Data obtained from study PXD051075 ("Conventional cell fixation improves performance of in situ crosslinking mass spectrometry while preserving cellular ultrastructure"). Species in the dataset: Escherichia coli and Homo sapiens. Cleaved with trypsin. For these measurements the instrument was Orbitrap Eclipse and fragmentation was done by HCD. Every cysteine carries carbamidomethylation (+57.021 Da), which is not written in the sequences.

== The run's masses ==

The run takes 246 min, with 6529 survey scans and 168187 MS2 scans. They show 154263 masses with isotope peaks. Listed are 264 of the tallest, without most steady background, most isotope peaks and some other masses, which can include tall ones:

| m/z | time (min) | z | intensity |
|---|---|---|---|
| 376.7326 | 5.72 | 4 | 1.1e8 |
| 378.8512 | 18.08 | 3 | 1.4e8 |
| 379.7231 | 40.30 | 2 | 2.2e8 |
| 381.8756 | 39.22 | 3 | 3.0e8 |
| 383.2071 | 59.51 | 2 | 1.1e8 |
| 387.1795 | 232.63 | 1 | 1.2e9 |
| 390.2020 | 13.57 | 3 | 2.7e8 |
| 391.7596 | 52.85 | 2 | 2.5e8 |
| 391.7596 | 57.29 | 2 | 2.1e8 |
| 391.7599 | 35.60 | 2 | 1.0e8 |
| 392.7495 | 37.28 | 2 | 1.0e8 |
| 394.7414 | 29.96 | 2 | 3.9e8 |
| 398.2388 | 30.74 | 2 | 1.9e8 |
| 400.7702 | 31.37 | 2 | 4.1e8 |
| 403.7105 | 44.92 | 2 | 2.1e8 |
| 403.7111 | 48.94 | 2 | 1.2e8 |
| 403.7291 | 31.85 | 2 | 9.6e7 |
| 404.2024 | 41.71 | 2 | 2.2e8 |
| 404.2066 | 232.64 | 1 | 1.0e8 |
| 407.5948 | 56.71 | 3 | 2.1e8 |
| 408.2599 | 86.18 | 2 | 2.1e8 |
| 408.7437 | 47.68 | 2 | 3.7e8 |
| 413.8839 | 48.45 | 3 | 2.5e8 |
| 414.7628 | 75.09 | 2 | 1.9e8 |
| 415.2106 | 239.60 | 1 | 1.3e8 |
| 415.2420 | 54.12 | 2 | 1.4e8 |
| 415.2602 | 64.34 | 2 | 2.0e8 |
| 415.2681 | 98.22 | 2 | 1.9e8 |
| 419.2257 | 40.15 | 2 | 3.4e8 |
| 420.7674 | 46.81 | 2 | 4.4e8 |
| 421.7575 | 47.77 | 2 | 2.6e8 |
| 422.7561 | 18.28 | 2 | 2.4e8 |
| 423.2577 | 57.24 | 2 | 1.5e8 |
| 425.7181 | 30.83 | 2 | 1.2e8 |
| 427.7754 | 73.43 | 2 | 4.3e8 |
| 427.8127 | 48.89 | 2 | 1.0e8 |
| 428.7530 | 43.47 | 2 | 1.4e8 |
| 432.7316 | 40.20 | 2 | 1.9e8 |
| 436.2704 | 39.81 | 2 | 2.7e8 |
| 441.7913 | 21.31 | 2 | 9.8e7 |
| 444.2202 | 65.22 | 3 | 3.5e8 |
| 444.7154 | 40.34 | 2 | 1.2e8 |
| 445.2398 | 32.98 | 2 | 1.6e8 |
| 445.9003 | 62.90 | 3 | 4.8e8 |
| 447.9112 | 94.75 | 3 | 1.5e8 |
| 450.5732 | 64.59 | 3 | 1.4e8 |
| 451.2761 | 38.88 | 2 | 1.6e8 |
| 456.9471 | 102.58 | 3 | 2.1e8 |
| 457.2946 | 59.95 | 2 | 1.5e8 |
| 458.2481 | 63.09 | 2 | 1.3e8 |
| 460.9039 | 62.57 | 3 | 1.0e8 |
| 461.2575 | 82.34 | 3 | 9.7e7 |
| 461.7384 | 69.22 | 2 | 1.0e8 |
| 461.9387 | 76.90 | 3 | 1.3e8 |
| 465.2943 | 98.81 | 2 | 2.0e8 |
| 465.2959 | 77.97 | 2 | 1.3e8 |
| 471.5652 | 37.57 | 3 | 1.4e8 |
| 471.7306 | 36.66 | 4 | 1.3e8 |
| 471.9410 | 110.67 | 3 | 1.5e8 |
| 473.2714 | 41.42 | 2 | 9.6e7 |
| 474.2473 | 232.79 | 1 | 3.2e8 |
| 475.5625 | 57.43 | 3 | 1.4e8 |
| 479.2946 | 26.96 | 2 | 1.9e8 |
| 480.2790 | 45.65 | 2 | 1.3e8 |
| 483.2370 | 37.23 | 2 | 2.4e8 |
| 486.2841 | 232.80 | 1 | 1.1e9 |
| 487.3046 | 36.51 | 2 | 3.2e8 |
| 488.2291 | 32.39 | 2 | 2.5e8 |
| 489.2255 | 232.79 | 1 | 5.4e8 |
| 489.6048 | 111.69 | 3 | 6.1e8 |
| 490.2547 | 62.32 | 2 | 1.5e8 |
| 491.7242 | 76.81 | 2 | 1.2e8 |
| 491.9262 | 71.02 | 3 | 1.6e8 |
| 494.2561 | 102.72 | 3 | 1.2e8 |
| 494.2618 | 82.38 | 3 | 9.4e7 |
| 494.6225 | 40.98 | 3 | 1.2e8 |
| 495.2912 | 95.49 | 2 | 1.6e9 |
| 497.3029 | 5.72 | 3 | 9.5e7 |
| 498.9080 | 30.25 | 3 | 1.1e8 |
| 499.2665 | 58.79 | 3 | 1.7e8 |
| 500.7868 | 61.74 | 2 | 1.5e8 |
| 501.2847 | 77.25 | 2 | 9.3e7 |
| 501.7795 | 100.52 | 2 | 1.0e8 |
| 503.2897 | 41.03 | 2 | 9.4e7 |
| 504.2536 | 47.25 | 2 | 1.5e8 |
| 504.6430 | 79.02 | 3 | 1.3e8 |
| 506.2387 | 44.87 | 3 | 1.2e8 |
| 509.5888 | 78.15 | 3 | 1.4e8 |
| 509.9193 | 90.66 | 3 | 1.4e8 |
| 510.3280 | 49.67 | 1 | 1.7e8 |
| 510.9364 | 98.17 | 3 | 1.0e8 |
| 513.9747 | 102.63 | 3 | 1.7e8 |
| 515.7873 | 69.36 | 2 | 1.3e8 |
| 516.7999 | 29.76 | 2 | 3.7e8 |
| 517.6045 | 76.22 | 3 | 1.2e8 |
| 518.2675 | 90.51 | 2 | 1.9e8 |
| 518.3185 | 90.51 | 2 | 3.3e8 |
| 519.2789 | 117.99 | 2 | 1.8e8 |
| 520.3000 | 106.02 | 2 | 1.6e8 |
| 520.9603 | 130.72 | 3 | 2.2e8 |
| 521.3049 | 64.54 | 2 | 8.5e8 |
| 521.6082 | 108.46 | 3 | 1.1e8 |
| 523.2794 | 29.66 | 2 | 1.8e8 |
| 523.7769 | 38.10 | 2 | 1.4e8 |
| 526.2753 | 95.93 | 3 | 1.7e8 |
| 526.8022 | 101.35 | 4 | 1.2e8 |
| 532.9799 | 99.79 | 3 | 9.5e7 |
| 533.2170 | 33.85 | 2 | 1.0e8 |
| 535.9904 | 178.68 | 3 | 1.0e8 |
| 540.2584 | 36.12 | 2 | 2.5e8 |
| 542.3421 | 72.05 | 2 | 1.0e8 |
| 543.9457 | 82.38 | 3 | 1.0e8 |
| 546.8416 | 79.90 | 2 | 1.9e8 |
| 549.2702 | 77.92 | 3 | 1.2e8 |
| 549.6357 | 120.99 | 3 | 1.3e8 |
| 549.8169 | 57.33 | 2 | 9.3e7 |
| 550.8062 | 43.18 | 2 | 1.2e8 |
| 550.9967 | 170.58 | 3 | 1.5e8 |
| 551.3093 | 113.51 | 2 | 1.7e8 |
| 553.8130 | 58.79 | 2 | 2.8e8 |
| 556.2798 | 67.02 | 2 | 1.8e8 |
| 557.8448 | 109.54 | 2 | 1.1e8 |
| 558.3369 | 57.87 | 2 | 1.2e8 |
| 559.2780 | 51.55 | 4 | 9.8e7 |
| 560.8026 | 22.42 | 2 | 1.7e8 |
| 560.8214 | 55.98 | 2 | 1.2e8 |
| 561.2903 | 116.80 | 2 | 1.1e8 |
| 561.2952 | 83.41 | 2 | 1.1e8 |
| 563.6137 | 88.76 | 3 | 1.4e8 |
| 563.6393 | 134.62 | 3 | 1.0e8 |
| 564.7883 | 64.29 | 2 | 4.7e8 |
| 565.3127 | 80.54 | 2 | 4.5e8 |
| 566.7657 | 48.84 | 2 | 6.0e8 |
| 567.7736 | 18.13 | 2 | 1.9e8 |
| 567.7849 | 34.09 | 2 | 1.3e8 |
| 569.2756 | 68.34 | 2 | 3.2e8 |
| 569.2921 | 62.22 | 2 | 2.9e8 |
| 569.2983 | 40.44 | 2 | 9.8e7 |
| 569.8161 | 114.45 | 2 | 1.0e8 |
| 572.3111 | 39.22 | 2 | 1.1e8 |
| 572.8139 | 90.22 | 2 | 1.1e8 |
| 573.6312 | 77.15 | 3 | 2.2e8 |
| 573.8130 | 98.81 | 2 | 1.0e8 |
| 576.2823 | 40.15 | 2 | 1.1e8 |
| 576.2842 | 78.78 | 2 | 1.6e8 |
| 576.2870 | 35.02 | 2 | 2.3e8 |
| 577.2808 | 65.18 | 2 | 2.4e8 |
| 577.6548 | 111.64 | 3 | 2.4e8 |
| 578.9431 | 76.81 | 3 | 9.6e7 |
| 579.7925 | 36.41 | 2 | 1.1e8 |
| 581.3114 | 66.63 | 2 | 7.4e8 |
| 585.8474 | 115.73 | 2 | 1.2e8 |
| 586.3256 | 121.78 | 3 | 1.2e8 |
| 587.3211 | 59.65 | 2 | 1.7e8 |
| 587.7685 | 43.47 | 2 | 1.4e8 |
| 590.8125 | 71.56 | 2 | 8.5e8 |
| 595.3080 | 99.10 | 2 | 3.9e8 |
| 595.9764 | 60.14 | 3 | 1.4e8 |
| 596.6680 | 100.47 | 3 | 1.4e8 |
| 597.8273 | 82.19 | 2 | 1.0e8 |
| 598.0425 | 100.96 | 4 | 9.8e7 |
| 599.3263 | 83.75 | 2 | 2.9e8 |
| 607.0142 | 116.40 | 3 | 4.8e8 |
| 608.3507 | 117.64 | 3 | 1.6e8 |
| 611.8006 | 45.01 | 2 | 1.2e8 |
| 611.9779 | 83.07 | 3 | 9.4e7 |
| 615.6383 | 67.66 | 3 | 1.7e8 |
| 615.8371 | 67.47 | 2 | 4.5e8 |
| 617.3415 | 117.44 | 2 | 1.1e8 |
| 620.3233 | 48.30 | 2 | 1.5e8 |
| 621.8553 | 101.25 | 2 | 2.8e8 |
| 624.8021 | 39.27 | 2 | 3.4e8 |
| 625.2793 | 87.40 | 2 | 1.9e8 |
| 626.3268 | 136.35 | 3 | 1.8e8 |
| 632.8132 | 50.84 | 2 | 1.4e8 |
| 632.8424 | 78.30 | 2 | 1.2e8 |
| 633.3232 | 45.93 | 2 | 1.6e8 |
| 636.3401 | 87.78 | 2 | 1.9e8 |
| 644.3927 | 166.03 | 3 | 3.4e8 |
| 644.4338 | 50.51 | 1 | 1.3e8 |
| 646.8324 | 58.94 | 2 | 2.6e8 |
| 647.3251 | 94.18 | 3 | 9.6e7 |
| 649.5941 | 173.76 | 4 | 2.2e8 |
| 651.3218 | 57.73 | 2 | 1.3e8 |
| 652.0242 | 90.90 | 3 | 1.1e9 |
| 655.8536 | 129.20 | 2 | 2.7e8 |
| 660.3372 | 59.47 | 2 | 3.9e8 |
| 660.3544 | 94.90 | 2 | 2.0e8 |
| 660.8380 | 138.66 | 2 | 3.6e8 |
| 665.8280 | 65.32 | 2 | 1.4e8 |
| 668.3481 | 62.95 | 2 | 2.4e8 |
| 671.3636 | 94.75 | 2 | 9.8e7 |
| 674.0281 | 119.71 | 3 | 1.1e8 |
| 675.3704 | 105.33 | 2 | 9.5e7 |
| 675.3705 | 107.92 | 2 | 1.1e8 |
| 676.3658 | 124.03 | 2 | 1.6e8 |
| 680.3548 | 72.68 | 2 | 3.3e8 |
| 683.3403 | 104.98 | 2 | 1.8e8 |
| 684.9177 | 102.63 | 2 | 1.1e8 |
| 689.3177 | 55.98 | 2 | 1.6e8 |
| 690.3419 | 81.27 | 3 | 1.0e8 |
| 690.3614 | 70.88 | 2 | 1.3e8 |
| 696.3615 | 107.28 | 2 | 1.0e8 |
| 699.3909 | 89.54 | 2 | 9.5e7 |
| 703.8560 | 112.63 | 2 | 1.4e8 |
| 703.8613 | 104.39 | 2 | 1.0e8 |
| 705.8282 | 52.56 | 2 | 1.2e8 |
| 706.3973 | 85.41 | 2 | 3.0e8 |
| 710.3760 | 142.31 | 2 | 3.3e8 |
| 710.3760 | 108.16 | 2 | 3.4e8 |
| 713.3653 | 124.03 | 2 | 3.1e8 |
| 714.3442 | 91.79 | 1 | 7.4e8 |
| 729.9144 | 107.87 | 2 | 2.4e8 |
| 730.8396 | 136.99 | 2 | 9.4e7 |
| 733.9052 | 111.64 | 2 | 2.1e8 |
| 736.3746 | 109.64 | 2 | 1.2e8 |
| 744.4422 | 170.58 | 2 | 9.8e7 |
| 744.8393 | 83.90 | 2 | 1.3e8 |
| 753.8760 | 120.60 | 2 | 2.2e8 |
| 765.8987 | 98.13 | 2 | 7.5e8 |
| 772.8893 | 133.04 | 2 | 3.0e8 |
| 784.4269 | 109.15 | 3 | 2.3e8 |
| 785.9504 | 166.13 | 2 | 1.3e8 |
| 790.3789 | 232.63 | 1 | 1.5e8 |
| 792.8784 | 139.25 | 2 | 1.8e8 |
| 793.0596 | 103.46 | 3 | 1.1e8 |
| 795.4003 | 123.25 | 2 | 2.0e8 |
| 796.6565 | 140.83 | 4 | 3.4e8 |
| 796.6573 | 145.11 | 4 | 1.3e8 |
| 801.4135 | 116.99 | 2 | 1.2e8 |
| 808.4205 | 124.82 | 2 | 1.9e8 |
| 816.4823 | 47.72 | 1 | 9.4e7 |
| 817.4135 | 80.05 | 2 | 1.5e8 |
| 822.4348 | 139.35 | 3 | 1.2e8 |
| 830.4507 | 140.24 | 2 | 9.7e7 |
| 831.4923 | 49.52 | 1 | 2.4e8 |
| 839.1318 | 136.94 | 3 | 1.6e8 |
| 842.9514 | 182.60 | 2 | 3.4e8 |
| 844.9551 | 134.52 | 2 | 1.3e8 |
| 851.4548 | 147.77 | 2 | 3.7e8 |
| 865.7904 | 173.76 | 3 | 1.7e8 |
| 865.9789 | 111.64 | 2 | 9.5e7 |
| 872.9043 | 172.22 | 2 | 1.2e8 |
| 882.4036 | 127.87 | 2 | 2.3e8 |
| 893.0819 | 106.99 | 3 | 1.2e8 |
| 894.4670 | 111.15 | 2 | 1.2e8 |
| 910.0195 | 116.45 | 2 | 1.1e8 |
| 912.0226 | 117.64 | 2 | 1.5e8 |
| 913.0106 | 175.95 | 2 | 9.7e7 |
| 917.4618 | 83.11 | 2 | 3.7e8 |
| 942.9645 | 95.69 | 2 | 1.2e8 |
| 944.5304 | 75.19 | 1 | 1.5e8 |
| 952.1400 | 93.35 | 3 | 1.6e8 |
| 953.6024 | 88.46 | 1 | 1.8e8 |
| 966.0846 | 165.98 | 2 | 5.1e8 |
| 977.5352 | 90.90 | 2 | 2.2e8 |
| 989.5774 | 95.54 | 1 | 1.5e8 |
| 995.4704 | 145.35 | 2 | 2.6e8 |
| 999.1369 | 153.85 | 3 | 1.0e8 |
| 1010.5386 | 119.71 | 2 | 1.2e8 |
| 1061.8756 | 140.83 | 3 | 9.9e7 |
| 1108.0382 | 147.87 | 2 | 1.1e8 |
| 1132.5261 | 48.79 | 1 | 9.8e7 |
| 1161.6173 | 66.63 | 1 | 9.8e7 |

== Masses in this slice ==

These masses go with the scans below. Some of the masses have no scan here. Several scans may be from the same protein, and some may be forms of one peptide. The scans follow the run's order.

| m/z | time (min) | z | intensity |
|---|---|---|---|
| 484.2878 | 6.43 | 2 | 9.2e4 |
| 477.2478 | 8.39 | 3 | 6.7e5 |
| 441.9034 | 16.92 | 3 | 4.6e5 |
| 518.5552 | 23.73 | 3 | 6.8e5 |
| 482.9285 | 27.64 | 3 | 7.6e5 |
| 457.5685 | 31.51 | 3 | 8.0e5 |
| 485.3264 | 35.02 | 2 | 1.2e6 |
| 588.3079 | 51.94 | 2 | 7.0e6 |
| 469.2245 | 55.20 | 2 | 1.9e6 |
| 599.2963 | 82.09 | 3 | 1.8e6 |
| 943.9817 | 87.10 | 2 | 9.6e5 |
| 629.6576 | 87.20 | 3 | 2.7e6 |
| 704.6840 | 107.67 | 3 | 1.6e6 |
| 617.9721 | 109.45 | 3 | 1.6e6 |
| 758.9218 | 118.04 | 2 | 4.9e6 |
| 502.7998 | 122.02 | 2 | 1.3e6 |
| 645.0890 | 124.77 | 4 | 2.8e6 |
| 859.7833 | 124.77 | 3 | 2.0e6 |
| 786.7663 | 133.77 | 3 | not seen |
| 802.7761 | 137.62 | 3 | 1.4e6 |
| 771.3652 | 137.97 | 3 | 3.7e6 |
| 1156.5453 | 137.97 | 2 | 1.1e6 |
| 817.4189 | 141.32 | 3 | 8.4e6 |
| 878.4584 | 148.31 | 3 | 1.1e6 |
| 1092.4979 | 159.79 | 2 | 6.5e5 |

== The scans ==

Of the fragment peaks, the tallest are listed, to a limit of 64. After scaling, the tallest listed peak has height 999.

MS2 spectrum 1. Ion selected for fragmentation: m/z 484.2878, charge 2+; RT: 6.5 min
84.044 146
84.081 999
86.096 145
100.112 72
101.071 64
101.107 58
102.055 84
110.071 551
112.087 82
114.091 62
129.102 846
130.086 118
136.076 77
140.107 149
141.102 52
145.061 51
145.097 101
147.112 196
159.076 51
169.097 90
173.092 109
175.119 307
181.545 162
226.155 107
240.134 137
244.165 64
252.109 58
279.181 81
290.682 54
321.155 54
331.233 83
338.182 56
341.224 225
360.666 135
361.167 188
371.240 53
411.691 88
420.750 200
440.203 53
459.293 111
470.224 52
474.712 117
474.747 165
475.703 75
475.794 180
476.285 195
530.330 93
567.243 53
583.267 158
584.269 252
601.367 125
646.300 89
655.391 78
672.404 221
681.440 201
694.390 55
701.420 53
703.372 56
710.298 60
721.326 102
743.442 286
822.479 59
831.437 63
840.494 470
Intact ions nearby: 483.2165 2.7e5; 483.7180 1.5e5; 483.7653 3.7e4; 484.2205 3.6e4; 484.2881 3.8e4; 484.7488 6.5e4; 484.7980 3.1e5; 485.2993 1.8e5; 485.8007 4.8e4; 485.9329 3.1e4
ID: TANPPKK[Propionyl]R (confidence 15%) or TANPPK[Propionyl]KR (confidence 10%)
Matched peaks (best match):
84.081	imm(K-17)
101.107	imm(K)
112.087	imm(R-17)
145.097	a2
173.092	b2
175.119	y1
341.224	y5(2+)
681.440	y5

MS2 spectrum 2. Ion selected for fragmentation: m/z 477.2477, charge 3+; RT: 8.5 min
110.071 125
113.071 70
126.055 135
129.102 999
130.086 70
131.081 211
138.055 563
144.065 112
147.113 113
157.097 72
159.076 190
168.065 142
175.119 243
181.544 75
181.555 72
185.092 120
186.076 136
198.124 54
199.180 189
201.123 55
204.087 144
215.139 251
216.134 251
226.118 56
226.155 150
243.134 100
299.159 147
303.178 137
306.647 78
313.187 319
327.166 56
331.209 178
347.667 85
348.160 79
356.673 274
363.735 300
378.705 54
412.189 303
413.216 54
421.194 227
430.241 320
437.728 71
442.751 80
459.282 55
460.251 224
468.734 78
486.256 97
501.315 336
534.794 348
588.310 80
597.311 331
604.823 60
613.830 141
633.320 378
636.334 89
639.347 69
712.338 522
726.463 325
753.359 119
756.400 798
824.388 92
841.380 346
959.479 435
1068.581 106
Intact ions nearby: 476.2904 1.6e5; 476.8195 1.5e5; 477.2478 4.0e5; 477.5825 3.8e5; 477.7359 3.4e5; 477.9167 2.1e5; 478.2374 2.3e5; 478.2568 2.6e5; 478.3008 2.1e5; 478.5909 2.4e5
ID: ASGMLSFFRGTAGK (confidence 60%)
Matched peaks:
129.102	y1-18
130.086	y1-17
131.081	a2
147.113	y1
159.076	b2
633.320	b13-18(2+)
636.334	y12(2+)
841.380	b8

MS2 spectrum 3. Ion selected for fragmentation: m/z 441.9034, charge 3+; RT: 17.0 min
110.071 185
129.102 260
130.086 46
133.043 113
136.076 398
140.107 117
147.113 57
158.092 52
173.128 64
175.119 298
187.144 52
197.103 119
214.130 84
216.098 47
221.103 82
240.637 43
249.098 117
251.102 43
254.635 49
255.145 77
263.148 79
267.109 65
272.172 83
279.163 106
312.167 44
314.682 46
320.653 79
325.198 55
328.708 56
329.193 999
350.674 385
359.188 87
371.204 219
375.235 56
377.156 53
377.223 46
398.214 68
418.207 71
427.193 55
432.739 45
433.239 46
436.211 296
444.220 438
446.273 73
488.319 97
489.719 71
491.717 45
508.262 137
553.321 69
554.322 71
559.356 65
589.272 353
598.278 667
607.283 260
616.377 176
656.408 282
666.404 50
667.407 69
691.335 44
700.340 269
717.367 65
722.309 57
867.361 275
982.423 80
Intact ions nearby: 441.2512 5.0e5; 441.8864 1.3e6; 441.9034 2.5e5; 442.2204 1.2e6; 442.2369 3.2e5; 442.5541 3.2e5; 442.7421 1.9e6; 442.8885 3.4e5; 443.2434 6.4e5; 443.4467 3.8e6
ID: RVDHCPIK[Propionyl]SR (confidence 90%)
Matched peaks:
110.071	imm(H)
133.043	imm(C(cam))
158.092	y1-17
175.119	y1
254.635	b4(2+)
328.708	y5(2+)
371.204	b3
446.273	y3
508.262	b4
559.356	y4
656.408	y5

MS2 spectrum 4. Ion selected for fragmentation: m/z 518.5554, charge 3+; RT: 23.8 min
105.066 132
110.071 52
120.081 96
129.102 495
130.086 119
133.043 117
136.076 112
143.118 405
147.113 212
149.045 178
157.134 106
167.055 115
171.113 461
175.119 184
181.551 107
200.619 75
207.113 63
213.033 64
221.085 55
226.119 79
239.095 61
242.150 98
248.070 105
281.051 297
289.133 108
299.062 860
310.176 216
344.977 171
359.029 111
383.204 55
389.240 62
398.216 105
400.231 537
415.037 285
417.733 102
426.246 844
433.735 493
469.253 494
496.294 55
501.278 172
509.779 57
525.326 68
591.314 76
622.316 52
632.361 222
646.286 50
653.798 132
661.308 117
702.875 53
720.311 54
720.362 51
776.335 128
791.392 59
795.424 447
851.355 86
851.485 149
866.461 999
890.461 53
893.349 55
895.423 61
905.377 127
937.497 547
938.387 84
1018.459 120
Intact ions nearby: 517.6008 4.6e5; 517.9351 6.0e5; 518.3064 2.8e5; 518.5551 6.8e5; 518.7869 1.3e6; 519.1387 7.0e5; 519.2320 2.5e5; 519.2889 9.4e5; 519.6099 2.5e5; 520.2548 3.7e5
ID: SCCKLEDCTPQR (confidence 90%)
Matched peaks:
133.043	imm(C(cam))
175.119	y1
200.619	y3(2+)
248.070	b2
383.204	y3-17
400.231	y3
501.278	y4
653.798	y10(2+)
661.308	y5
776.335	y6
893.349	b7
905.377	y7
1018.459	y8
Likely co-fragmented peptide: VAAYDKLEK (2+, m/z 518.79): y1 147.113, b2 171.113, b3 242.150, y3 389.240, y5 632.361, y6 795.424, y7 866.461, b8 890.461, y8 937.497

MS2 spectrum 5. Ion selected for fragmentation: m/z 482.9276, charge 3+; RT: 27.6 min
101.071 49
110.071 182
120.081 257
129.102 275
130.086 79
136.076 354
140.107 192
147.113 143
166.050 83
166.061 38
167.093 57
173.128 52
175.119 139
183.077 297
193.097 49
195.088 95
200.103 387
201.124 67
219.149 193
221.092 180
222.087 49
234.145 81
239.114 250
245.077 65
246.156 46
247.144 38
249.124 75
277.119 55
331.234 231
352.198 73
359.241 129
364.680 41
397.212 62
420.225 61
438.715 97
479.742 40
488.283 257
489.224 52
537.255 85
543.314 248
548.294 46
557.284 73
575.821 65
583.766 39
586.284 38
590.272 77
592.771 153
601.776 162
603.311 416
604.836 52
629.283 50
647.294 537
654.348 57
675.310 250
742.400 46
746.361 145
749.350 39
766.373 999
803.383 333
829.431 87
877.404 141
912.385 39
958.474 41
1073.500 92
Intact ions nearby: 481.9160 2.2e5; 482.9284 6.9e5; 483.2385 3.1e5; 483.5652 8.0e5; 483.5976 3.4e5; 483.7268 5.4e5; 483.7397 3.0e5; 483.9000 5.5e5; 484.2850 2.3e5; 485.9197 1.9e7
ID: THLSLSHQPDK[Propionyl]K (confidence 40%)
Matched peaks:
101.071	imm(Q)
110.071	imm(H)
129.102	y1-18
130.086	y1-17
147.113	y1
239.114	b2
331.234	y2
352.198	b3
543.314	y4
548.294	y9(2+)
604.836	y10(2+)
654.348	y5-17

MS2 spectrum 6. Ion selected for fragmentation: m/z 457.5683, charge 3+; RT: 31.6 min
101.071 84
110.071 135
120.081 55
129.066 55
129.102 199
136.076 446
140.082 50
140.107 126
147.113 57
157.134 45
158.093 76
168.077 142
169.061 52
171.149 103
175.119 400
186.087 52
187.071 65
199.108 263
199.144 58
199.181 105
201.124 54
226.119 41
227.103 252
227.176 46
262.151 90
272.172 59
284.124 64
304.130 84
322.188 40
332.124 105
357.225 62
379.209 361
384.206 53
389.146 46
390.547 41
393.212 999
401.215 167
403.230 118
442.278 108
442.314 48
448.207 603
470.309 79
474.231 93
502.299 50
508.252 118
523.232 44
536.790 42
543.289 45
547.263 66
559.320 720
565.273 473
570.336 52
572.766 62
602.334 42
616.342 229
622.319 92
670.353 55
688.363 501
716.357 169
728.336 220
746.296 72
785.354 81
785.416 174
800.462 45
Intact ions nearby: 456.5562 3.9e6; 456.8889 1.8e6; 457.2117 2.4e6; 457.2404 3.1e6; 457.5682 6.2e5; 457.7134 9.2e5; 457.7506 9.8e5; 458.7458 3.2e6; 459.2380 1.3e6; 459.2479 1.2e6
ID: ILVGNKN[Deamidated]DDPER (confidence 60%)
Matched peaks:
158.093	y1-17
175.119	y1
199.181	a2
227.176	b2
401.215	y3
523.232	y9(2+)
572.766	y10(2+)
746.296	y6

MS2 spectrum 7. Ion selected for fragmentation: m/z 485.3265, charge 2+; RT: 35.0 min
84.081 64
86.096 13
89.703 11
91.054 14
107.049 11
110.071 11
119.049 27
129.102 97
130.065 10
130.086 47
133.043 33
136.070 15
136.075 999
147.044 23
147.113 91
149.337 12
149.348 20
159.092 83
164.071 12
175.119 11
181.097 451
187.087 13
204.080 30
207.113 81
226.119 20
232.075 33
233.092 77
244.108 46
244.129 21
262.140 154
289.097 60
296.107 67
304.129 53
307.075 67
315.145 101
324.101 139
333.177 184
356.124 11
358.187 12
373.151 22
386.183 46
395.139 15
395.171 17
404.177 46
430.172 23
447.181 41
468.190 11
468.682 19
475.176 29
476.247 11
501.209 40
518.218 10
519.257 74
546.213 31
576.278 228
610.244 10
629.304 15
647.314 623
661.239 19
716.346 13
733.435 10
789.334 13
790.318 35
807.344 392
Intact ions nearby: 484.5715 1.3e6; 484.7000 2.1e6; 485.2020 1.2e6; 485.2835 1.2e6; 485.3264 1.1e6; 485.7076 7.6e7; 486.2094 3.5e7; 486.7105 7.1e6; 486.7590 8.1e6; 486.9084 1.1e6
ID: no peptide assigned

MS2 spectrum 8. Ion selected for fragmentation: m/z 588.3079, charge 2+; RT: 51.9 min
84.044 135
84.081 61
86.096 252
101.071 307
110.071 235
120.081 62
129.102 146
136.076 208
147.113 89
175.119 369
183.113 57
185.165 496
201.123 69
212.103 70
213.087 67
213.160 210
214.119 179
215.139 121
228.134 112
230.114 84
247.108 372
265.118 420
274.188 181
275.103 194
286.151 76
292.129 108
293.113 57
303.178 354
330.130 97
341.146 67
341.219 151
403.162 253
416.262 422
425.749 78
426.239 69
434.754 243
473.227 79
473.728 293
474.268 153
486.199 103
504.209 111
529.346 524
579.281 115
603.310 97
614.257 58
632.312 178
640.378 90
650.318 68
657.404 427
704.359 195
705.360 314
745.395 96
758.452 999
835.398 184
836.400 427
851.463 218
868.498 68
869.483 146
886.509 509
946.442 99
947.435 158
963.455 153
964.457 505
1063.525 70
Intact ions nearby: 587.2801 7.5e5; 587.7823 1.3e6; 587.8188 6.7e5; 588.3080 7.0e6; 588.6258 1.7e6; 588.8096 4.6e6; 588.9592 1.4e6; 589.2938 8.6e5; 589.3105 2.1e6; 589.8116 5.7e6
ID: IVQMTEAEVR (confidence 99%)
Matched peaks:
84.044	imm(E-18)
86.096	imm(L/I)
101.071	imm(Q)
175.119	y1
185.165	a2
213.160	b2
274.188	y2
330.130	internal EAE
341.219	b3
473.227	y8-18(2+)
474.268	y4
603.310	y5
704.359	y6
835.398	y7
963.455	y8

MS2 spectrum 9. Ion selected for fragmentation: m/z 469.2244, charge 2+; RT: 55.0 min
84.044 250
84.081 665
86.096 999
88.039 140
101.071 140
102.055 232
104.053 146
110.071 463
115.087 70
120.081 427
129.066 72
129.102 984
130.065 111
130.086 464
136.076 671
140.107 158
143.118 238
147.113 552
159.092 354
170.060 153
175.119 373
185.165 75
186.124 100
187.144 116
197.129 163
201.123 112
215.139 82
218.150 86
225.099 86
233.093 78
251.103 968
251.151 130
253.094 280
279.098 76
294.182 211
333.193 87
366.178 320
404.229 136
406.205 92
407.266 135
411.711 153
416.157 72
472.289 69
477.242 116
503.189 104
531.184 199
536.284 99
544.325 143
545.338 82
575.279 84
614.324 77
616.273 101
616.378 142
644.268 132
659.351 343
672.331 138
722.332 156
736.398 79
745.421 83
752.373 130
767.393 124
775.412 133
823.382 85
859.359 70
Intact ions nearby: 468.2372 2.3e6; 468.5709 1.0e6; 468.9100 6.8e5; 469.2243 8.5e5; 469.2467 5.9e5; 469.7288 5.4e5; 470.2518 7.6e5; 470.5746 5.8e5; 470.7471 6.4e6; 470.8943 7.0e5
ID: DYDHLFK (confidence 99%)
Matched peaks:
84.081	imm(K-17)
86.096	imm(L/I)
88.039	a1
110.071	imm(H)
120.081	imm(F)
129.102	y1-18
130.086	y1-17
136.076	imm(Y)
147.113	y1
225.099	internal DH-28
251.103	a2
251.151	internal HL
253.094	internal DH
279.098	b2
294.182	y2
366.178	internal DHL
407.266	y3
411.711	y6(2+)
416.157	internal YDH
503.189	a4
531.184	b4
544.325	y4
616.273	a5
644.268	b5
659.351	y5

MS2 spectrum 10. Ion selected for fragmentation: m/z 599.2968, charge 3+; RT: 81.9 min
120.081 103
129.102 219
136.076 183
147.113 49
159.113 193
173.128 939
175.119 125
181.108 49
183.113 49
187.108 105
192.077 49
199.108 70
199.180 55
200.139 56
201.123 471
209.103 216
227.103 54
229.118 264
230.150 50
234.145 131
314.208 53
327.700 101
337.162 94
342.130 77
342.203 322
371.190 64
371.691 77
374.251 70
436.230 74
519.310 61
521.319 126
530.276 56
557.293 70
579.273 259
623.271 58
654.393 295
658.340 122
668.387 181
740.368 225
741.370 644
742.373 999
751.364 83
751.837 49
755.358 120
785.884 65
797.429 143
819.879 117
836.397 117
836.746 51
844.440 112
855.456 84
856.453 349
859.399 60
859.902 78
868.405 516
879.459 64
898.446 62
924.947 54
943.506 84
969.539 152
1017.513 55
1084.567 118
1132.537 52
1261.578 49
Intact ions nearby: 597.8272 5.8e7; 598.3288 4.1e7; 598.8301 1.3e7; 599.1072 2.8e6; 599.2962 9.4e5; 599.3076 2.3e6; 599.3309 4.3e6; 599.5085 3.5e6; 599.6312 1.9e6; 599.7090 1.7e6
ID: AHQVVEDGYEFFAKR (confidence 99%)
Matched peaks:
120.081	imm(F)
136.076	imm(Y)
175.119	y1
181.108	a2
209.103	b2
337.162	b3
374.251	y3
436.230	b4
521.319	y4
668.387	y5
785.884	y13-17(2+)
797.429	y6
836.397	b8
898.446	prec(2+)
1017.513	y8
1132.537	y9
1261.578	y10

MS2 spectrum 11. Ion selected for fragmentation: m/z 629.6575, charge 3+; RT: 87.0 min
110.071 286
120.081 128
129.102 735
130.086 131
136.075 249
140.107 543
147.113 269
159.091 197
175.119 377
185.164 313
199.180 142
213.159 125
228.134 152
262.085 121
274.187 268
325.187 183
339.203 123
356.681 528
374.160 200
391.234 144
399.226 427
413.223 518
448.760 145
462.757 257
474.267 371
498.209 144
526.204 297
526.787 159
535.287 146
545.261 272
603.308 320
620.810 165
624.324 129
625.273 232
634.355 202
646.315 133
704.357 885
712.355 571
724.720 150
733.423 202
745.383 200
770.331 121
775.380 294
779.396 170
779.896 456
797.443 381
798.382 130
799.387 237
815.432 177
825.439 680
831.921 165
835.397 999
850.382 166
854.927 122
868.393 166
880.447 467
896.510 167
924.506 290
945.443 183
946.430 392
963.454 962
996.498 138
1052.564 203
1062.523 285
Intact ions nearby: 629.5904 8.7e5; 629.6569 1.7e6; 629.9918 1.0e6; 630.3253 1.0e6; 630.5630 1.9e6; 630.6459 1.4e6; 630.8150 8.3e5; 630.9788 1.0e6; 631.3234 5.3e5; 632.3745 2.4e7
Against scan 8, this peptide measures about 711.35 Da heavier. Recurring here: that scan's y1, y2, y4, y5, y6, y7 and y8. Moved by the same mass: that scan's b2 to 924.506 (b8 here), b3 to 1052.564 (b9 here).
ID: GCRPGK[Propionyl]IVQMTEAEVR (confidence 90%)
Matched peaks:
175.119	y1
185.164	internal IV-28
213.159	internal IV
228.134	internal VQ
274.187	y2
339.203	internal PGK[Propionyl]
356.681	b6(2+)
374.160	b3
413.223	b7(2+)
462.757	b8(2+)
474.267	y4
526.787	b9(2+)
603.308	y5
704.357	y6
712.355	b6
797.443	a7
798.382	b14-18(2+)
825.439	b7
835.397	y7
896.510	a8
924.506	b8
945.443	y8-18
946.430	y8-17
963.454	y8
1052.564	b9
1062.523	y9

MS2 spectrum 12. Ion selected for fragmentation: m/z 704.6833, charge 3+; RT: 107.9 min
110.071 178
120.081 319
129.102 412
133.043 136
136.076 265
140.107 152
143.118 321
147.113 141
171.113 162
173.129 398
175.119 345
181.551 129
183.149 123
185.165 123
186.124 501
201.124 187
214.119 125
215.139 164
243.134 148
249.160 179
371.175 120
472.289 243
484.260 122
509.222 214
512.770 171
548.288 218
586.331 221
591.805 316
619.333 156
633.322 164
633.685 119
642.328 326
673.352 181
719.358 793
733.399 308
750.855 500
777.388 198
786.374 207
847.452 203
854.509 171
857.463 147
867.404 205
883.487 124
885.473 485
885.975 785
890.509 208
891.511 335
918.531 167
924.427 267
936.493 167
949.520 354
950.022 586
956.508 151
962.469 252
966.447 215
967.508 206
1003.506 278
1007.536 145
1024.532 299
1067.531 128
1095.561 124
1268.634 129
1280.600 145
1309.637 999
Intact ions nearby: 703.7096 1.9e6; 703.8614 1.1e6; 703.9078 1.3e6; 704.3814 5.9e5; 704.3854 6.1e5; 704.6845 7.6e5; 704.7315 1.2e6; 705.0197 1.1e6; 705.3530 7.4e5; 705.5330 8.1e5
ID: IDRYTQQGFGNLPICMAK (confidence 90%)
Matched peaks:
120.081	imm(F)
129.102	y1-18
133.043	imm(C(cam))
136.076	imm(Y)
147.113	y1
201.124	a2
509.222	y4
548.288	b4
719.358	y6
777.388	b6
962.469	b8
1003.506	y9
1280.600	b11
Likely co-fragmented peptide: GLTEGLHGFHVHEFGDNTAGCTSAGPHFNPLSR (5+, m/z 704.73): b2 171.113, y1 175.119, y4 472.289, y5 586.331, y6 733.399, y8 967.508, y9 1024.532

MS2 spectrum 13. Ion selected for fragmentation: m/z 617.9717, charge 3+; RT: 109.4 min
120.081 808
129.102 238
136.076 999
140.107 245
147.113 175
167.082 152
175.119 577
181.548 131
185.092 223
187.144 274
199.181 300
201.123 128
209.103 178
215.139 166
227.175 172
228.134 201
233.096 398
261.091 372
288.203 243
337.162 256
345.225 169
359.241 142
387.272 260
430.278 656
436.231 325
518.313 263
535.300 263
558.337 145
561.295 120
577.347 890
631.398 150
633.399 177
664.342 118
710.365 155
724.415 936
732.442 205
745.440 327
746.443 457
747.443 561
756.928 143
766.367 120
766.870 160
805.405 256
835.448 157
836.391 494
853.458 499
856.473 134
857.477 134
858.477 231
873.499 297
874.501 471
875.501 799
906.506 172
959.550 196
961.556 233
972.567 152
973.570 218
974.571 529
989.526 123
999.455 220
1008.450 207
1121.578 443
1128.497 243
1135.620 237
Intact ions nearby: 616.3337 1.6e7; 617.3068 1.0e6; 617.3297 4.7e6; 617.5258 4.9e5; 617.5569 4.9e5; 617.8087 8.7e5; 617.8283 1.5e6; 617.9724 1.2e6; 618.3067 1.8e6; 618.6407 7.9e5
Against scan 10, the neutral mass is about 56.02 Da heavier. The peaks in common include that scan's b2, b3, b4, b8 and y1. Shifted by that mass: scan 10's y3 to 430.278, y4 to 577.347, y5 to 724.415, y6 to 853.458.
ID: AHQVVEDGYEFFAK[Propionyl]R (confidence 90%)
Matched peaks:
120.081	imm(F)
136.076	imm(Y)
175.119	y1
209.103	b2
337.162	b3
359.241	y2
430.278	y3
436.231	b4
535.300	b5
577.347	y4
664.342	b6
724.415	y5
835.448	y6-18
836.391	b8
853.458	y6
999.455	b9
1128.497	b10

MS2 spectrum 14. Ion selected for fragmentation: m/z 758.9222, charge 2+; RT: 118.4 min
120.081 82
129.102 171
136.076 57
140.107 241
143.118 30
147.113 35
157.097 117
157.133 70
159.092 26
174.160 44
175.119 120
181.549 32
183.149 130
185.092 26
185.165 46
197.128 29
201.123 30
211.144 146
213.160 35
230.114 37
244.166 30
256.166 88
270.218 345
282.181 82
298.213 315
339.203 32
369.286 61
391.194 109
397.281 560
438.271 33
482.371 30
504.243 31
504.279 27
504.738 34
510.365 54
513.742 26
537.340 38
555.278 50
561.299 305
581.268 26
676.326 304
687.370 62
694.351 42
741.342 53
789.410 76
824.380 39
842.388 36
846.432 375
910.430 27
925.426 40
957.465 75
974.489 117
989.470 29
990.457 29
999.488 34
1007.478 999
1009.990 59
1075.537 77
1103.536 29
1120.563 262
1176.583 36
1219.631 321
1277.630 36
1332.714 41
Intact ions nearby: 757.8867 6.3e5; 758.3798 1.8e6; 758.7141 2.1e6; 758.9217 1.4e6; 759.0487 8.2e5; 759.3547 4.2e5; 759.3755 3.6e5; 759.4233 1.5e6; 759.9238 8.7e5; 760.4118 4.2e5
ID: K[Propionyl]LVIPSELGYGER (confidence 90%)
Matched peaks:
136.076	imm(Y)
157.097	internal PS-28
157.133	a1
175.119	y1
183.149	internal IP-28
185.092	internal PS
185.165	internal LV-28
211.144	internal IP
213.160	internal LV
270.218	a2
298.213	b2
369.286	a3
391.194	internal LGYG
397.281	b3
482.371	a4
504.243	y9(2+)
510.365	b4
581.268	y5
694.351	y6
910.430	y8
989.470	y9-18
990.457	y9-17
1007.478	y9
1103.536	y10-17
1120.563	y10
1219.631	y11
1332.714	y12

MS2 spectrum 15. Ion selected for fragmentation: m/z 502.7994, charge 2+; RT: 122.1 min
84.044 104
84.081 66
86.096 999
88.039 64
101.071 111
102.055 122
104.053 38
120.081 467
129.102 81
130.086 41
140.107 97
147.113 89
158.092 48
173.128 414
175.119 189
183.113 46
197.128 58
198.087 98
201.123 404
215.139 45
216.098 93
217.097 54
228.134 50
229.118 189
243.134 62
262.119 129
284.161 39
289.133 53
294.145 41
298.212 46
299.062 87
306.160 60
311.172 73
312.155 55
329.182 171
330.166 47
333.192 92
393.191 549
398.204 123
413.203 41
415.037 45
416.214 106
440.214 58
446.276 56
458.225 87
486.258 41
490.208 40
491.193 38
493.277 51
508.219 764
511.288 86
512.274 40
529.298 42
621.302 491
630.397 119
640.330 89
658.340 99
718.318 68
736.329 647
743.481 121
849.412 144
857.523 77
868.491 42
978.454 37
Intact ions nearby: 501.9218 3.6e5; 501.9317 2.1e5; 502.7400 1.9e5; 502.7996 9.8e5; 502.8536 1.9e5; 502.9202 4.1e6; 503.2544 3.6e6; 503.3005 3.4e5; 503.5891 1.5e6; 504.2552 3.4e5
ID: FNIK[Propionyl]LWK (confidence 75%)
Matched peaks:
84.081	imm(K-17)
86.096	imm(L/I)
120.081	imm(F)
129.102	y1-18
130.086	y1-17
147.113	y1
262.119	b2
333.192	y2
446.276	y3
630.397	y4
743.481	y5
857.523	y6

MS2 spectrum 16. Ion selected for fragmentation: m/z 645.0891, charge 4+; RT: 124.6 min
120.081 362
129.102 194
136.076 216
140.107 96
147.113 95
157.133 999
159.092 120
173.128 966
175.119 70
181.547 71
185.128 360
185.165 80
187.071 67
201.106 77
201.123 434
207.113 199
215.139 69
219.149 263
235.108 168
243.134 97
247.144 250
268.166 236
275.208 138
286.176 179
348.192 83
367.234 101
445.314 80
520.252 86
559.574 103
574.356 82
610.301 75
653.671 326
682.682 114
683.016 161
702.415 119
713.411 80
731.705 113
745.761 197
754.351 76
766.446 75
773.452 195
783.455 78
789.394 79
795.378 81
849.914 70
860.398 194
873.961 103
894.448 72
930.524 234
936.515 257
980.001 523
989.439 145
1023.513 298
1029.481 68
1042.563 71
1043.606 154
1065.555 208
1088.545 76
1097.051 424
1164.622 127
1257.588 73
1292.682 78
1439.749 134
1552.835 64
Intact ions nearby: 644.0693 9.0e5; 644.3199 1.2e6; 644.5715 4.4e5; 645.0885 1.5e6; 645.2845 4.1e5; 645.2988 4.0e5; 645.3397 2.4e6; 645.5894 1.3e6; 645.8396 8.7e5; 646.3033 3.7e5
ID: AITVFSPDGHLFQVEYAQEAVKK (confidence 99%)
Matched peaks:
120.081	imm(F)
129.102	y1-18
136.076	imm(Y)
147.113	y1
157.133	a2
173.128	internal TV-28
185.128	b2
201.123	internal TV
207.113	internal FS-28
215.139	internal IT
219.149	internal VF-28
235.108	internal FS
247.144	internal VF
268.166	b3-18
275.208	y2
286.176	b3
348.192	internal TVF
367.234	b4-18
445.314	y4
520.252	internal PDGHL
574.356	y5
653.671	y17(3+)
682.682	y18(3+)
683.016	y18(3+) M+1
702.415	y6
731.705	y19(3+)
773.452	y7
873.961	y15(2+)
936.515	y8
980.001	y17(2+)
1023.513	y18(2+)
1065.555	y9
1088.545	y19-17(2+)
1097.051	y19(2+)
1164.622	y10
1292.682	y11
1439.749	y12
1552.835	y13

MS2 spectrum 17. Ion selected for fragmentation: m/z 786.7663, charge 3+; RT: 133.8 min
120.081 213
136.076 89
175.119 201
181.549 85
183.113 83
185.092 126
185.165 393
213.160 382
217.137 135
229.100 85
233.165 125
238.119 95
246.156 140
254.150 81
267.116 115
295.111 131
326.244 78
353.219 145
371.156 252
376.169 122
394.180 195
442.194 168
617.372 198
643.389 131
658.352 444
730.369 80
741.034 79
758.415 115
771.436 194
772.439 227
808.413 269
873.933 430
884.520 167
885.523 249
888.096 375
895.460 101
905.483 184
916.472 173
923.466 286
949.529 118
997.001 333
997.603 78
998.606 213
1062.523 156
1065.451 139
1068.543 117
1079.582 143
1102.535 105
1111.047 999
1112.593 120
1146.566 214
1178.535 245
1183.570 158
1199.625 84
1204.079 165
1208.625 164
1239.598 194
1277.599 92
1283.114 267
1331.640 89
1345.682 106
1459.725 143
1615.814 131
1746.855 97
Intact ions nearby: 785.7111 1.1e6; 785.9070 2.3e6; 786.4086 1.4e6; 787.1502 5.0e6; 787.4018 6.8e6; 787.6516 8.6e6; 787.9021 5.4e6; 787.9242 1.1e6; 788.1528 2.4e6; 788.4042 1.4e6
ID: LHCLK[Propionyl]LQPLSPVPSDIEISR (confidence 30%)
Matched peaks:
175.119	y1
916.472	y8
949.529	b7
1112.593	y10
1199.625	y11

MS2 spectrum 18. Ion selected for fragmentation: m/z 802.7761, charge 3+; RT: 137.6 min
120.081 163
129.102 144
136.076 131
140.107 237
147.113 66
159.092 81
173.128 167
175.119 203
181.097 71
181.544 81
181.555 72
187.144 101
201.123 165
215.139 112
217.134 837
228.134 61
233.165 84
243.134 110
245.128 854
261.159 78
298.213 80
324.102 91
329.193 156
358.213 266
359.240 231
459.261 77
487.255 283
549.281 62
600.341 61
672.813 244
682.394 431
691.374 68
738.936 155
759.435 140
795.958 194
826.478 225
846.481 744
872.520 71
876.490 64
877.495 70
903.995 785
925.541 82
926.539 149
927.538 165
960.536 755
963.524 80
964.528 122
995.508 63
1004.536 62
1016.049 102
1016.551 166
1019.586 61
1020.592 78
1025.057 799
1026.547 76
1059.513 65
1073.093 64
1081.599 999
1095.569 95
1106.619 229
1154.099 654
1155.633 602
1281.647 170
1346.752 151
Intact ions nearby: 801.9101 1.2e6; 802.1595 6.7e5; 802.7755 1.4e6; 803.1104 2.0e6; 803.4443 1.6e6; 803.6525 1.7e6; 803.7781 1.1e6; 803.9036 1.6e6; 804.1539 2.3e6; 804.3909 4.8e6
ID: PFLELDTNLPANRVPAGLEK[Propionyl]R (confidence 90%)
Matched peaks:
120.081	imm(F)
175.119	y1
215.139	internal LE-28
217.134	a2
228.134	internal NL
233.165	internal FL-28
243.134	internal LE
245.128	b2
261.159	internal FL
358.213	b3
359.240	y2
459.261	a4
487.255	b4
600.341	b5
682.394	y12(2+)
738.936	y13(2+)
795.958	y14(2+)
826.478	y7
846.481	y15(2+)
903.995	y16(2+)
925.541	y8
960.536	y17(2+)
1016.551	y18-17(2+)
1025.057	y18(2+)
1073.093	y19-17(2+)
1081.599	y19(2+)
1346.752	y12-17

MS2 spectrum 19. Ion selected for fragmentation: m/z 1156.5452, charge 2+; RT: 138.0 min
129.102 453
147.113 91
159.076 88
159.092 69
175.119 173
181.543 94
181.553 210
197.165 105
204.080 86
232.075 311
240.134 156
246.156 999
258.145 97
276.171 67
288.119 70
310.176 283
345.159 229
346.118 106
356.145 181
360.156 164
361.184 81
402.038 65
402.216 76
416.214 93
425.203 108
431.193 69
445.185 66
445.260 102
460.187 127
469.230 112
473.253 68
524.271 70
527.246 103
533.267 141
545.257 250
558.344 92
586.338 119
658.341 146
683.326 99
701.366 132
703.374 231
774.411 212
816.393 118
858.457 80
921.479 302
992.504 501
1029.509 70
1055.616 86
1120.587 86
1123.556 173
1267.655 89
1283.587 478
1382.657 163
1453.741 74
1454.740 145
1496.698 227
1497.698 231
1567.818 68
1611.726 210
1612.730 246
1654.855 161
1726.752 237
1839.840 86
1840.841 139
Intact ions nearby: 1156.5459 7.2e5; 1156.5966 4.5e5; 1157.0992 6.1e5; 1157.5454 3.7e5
ID: KICALDDNVCMAFAGLTADAR (confidence 99%)
Matched peaks:
175.119	y1
204.080	internal CA-28
232.075	internal CA
246.156	y2
345.159	internal ICA
361.184	y3
402.216	b3
445.260	a4
460.187	internal CALD
473.253	b4
533.267	y5
558.344	a5
586.338	b5
701.366	b6
703.374	y7
774.411	y8
816.393	b7
921.479	y9
1029.509	b9
1123.556	y11
1283.587	y12
1382.657	y13
1496.698	y14
1497.698	y14 M+1
1611.726	y15
1612.730	y15 M+1
1726.752	y16
1839.840	y17
1840.841	y17 M+1
Likely co-fragmented peptide: SAEKEISLWFKPEELVDYK (2+, m/z 1156.10): y1 147.113, b2 159.076, b3 288.119, y2 310.176, b4 416.214, y3 425.203, y4 524.271, b5 545.257, b6 658.341, b8 858.457, y9 1120.587, y10 1267.655, y11 1453.741

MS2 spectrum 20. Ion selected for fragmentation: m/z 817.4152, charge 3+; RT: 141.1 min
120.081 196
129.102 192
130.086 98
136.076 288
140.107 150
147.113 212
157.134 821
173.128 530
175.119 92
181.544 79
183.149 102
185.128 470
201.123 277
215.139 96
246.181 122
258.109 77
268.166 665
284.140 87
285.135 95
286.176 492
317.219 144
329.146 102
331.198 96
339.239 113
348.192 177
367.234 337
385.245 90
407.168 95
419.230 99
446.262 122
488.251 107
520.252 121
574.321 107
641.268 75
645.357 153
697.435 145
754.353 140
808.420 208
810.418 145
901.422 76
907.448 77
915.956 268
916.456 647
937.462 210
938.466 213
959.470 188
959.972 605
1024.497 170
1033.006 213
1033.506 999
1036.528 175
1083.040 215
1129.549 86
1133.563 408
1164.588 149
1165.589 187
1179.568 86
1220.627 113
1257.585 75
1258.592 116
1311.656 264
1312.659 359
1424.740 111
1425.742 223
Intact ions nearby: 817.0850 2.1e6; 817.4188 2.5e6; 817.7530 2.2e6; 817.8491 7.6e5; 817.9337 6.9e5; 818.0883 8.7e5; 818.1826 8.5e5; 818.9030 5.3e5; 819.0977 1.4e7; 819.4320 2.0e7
Relative to scan 16, the neutral mass is about 127.10 Da lighter. The peaks in common include scan 16's b2, b3 and y1. Moved by the same mass, divided by the ion's charge: scan 16's y11 to 1165.589 (y10 here), y12 to 1312.659 (y11 here), y13 to 1425.742 (y12 here), y15(2+) to 810.418 (y14(2+) here), y17(2+) to 916.456 (y16(2+) here).
ID: AITVFSPDGHLFQ[Deamidated]VEYAQEAVK (confidence 75%)
Matched peaks:
120.081	imm(F)
129.102	y1-18
130.086	y1-17
136.076	imm(Y)
147.113	y1
157.134	a2
173.128	internal TV-28
185.128	b2
201.123	internal TV
215.139	internal IT
246.181	y2
258.109	internal QE
268.166	b3-18
286.176	b3
317.219	y3
329.146	internal AQE
348.192	internal TVF
367.234	b4-18
385.245	b4
407.168	internal PDGH
446.262	y4
520.252	internal PDGHL
574.321	y5
645.357	y6
808.420	y7
810.418	y14(2+)
907.448	y16-18(2+)
916.456	y16(2+)
937.462	y8
938.466	y8 M+1
959.972	y17(2+)
1024.497	y18-18(2+)
1033.506	y18(2+)
1036.528	y9
1083.040	y19(2+)
1133.563	y20(2+)
1165.589	y10
1312.659	y11
1425.742	y12

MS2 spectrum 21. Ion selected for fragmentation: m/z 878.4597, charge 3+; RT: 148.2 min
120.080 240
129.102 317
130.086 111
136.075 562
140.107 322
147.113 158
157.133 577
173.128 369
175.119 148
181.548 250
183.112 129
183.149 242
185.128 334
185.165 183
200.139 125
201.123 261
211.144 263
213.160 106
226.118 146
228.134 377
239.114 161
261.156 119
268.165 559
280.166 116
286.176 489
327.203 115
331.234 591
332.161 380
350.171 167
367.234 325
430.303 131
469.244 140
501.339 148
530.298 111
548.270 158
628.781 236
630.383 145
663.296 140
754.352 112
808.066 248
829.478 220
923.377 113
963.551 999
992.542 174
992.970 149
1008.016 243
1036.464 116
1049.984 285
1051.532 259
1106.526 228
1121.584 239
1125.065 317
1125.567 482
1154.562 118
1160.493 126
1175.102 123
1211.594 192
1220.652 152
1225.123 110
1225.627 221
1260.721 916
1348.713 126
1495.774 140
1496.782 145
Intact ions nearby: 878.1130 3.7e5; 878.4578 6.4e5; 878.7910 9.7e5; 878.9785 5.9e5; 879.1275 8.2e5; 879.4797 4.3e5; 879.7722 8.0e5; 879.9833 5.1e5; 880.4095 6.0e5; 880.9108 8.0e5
Against scan 16, this peptide measures about 56.03 Da heavier. The peaks in common include that scan's b2, b3 and y1. Moved by the same mass: scan 16's y2 to 331.234, y4 to 501.339, y5 to 630.383, y7 to 829.478, y8 to 992.542.
ID: AITVFSPDGHLFQVEYAQEAVK[Propionyl]K (confidence 90%)
Matched peaks:
120.080	imm(F)
129.102	y1-18
130.086	y1-17
136.075	imm(Y)
147.113	y1
157.133	a2
185.128	b2
268.165	b3-18
286.176	b3
331.234	y2
332.161	internal FSP
367.234	b4-18
430.303	y3
501.339	y4
630.383	y5
829.478	y7
992.542	y8
1008.016	y17(2+)
1051.532	y18(2+)
1121.584	y9
1125.065	y19(2+)
1125.567	y19(2+) M+1
1220.652	y10
1225.123	y21(2+)
1225.627	y21(2+) M+1
1348.713	y11
1495.774	y12
1496.782	y12 M+1

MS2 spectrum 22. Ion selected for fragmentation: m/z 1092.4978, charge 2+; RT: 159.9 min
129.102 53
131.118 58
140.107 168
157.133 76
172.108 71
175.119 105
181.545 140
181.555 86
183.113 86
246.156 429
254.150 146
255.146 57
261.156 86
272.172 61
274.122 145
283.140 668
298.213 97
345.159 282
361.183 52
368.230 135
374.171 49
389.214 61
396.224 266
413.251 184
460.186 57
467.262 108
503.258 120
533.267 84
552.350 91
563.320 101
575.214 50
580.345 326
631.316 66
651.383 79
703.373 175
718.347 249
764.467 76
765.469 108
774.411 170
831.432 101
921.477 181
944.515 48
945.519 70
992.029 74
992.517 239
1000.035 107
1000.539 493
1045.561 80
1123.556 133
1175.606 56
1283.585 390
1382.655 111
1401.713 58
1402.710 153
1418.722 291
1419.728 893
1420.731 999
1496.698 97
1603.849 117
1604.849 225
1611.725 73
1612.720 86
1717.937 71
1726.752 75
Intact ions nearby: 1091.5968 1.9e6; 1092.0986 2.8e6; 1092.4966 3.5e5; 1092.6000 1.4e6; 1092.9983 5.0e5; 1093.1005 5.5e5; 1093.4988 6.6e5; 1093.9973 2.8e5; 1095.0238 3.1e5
Relative to scan 19, the neutral mass is about 128.09 Da lighter. Shared peaks include scan 19's y8, y9, y11, y12, y13, y14, y15 and y16. Moved by the same mass: that scan's b3 to 274.122 (b2 here), b4 to 345.159 (b3 here).
ID: ICALDDNVCMAFAGLTADAR (confidence 99%)
Matched peaks:
175.119	y1
246.156	y2
274.122	b2
345.159	b3
361.183	y3
460.186	internal CALD
533.267	y5
703.373	y7
774.411	y8
921.477	y9
992.517	y10
1123.556	y11
1283.585	y12
1382.655	y13
1496.698	y14
1611.725	y15
1612.720	y15 M+1
1726.752	y16

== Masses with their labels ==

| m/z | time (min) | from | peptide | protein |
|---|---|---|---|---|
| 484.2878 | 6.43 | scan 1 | TANPPKK[Propionyl]R (only a guess) | PPP1CB, if the peptide is right |
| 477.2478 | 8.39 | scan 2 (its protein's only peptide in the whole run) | ASGMLSFFRGTAGK (uncertain) | PIKFYVE, if the peptide is right (rests on one peptide) |
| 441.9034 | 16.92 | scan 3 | RVDHCPIK[Propionyl]SR | FKBP2 |
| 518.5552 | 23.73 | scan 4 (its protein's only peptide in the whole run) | SCCKLEDCTPQR | TSPAN6 (rests on one peptide) |
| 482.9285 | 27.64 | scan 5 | THLSLSHQPDK[Propionyl]K (only a guess) | MTHFD1L, if the peptide is right |
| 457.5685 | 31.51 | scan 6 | ILVGNKN[Deamidated]DDPER (uncertain) | RAB35, if the peptide is right |
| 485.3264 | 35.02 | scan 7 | no label | - |
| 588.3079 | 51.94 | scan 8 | IVQMTEAEVR | PPP1CB |
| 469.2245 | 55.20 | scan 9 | DYDHLFK | RAB35 |
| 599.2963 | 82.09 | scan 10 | AHQVVEDGYEFFAKR | PPP1CB (or a close relative) |
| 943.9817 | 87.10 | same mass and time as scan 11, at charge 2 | GCRPGK[Propionyl]IVQMTEAEVR | PPP1CB |
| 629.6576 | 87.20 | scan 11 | GCRPGK[Propionyl]IVQMTEAEVR | PPP1CB |
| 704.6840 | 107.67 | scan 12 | IDRYTQQGFGNLPICMAK | MTHFD1L |
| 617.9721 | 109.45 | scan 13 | AHQVVEDGYEFFAK[Propionyl]R | PPP1CB (or a close relative) |
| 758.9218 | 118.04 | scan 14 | K[Propionyl]LVIPSELGYGER | FKBP2 |
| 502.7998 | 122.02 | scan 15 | FNIK[Propionyl]LWK (uncertain) | PPP1CB (or a close relative), if the peptide is right |
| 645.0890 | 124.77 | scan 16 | AITVFSPDGHLFQVEYAQEAVKK | PSMA7 (or a close relative) |
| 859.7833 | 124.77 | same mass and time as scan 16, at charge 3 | AITVFSPDGHLFQVEYAQEAVKK | PSMA7 (or a close relative) |
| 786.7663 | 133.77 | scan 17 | LHCLK[Propionyl]LQPLSPVPSDIEISR (only a guess) | MTHFD1L, if the peptide is right |
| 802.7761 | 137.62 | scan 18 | PFLELDTNLPANRVPAGLEK[Propionyl]R | DDT (or a close relative) |
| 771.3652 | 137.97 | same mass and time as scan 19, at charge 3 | KICALDDNVCMAFAGLTADAR | PSMA7 |
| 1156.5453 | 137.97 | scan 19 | KICALDDNVCMAFAGLTADAR | PSMA7 |
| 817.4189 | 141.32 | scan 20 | AITVFSPDGHLFQ[Deamidated]VEYAQEAVK (uncertain) | PSMA7 (or a close relative), if the peptide is right |
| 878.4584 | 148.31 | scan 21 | AITVFSPDGHLFQVEYAQEAVK[Propionyl]K | PSMA7 (or a close relative) |
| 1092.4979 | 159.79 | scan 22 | ICALDDNVCMAFAGLTADAR | PSMA7 |

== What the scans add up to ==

- Scans 3 and 14: 2 peptides of Peptidyl-prolyl cis-trans isomerase FKBP2 (FKBP2, P26885). These scans cover residues 38-47 and 103-115 of its 142 residues.
- Scans 8, 10, 11 and 13: 3 peptides of Serine/threonine-protein phosphatase PP1-beta catalytic subunit (PPP1CB, P62140). These scans cover residues 20-35 and 246-260 of its 327 residues. 1 of the peptides could also come from a close relative. Scans 1 and 15 may belong here too.
- Scans 16, 19, 21 and 22: 3 peptides of Proteasome subunit alpha type-7 (PSMA7, O14818). These scans cover residues 6-28 and 61-81 of its 248 residues. 1 of the peptides could also come from a close relative. Scan 20 may belong here too.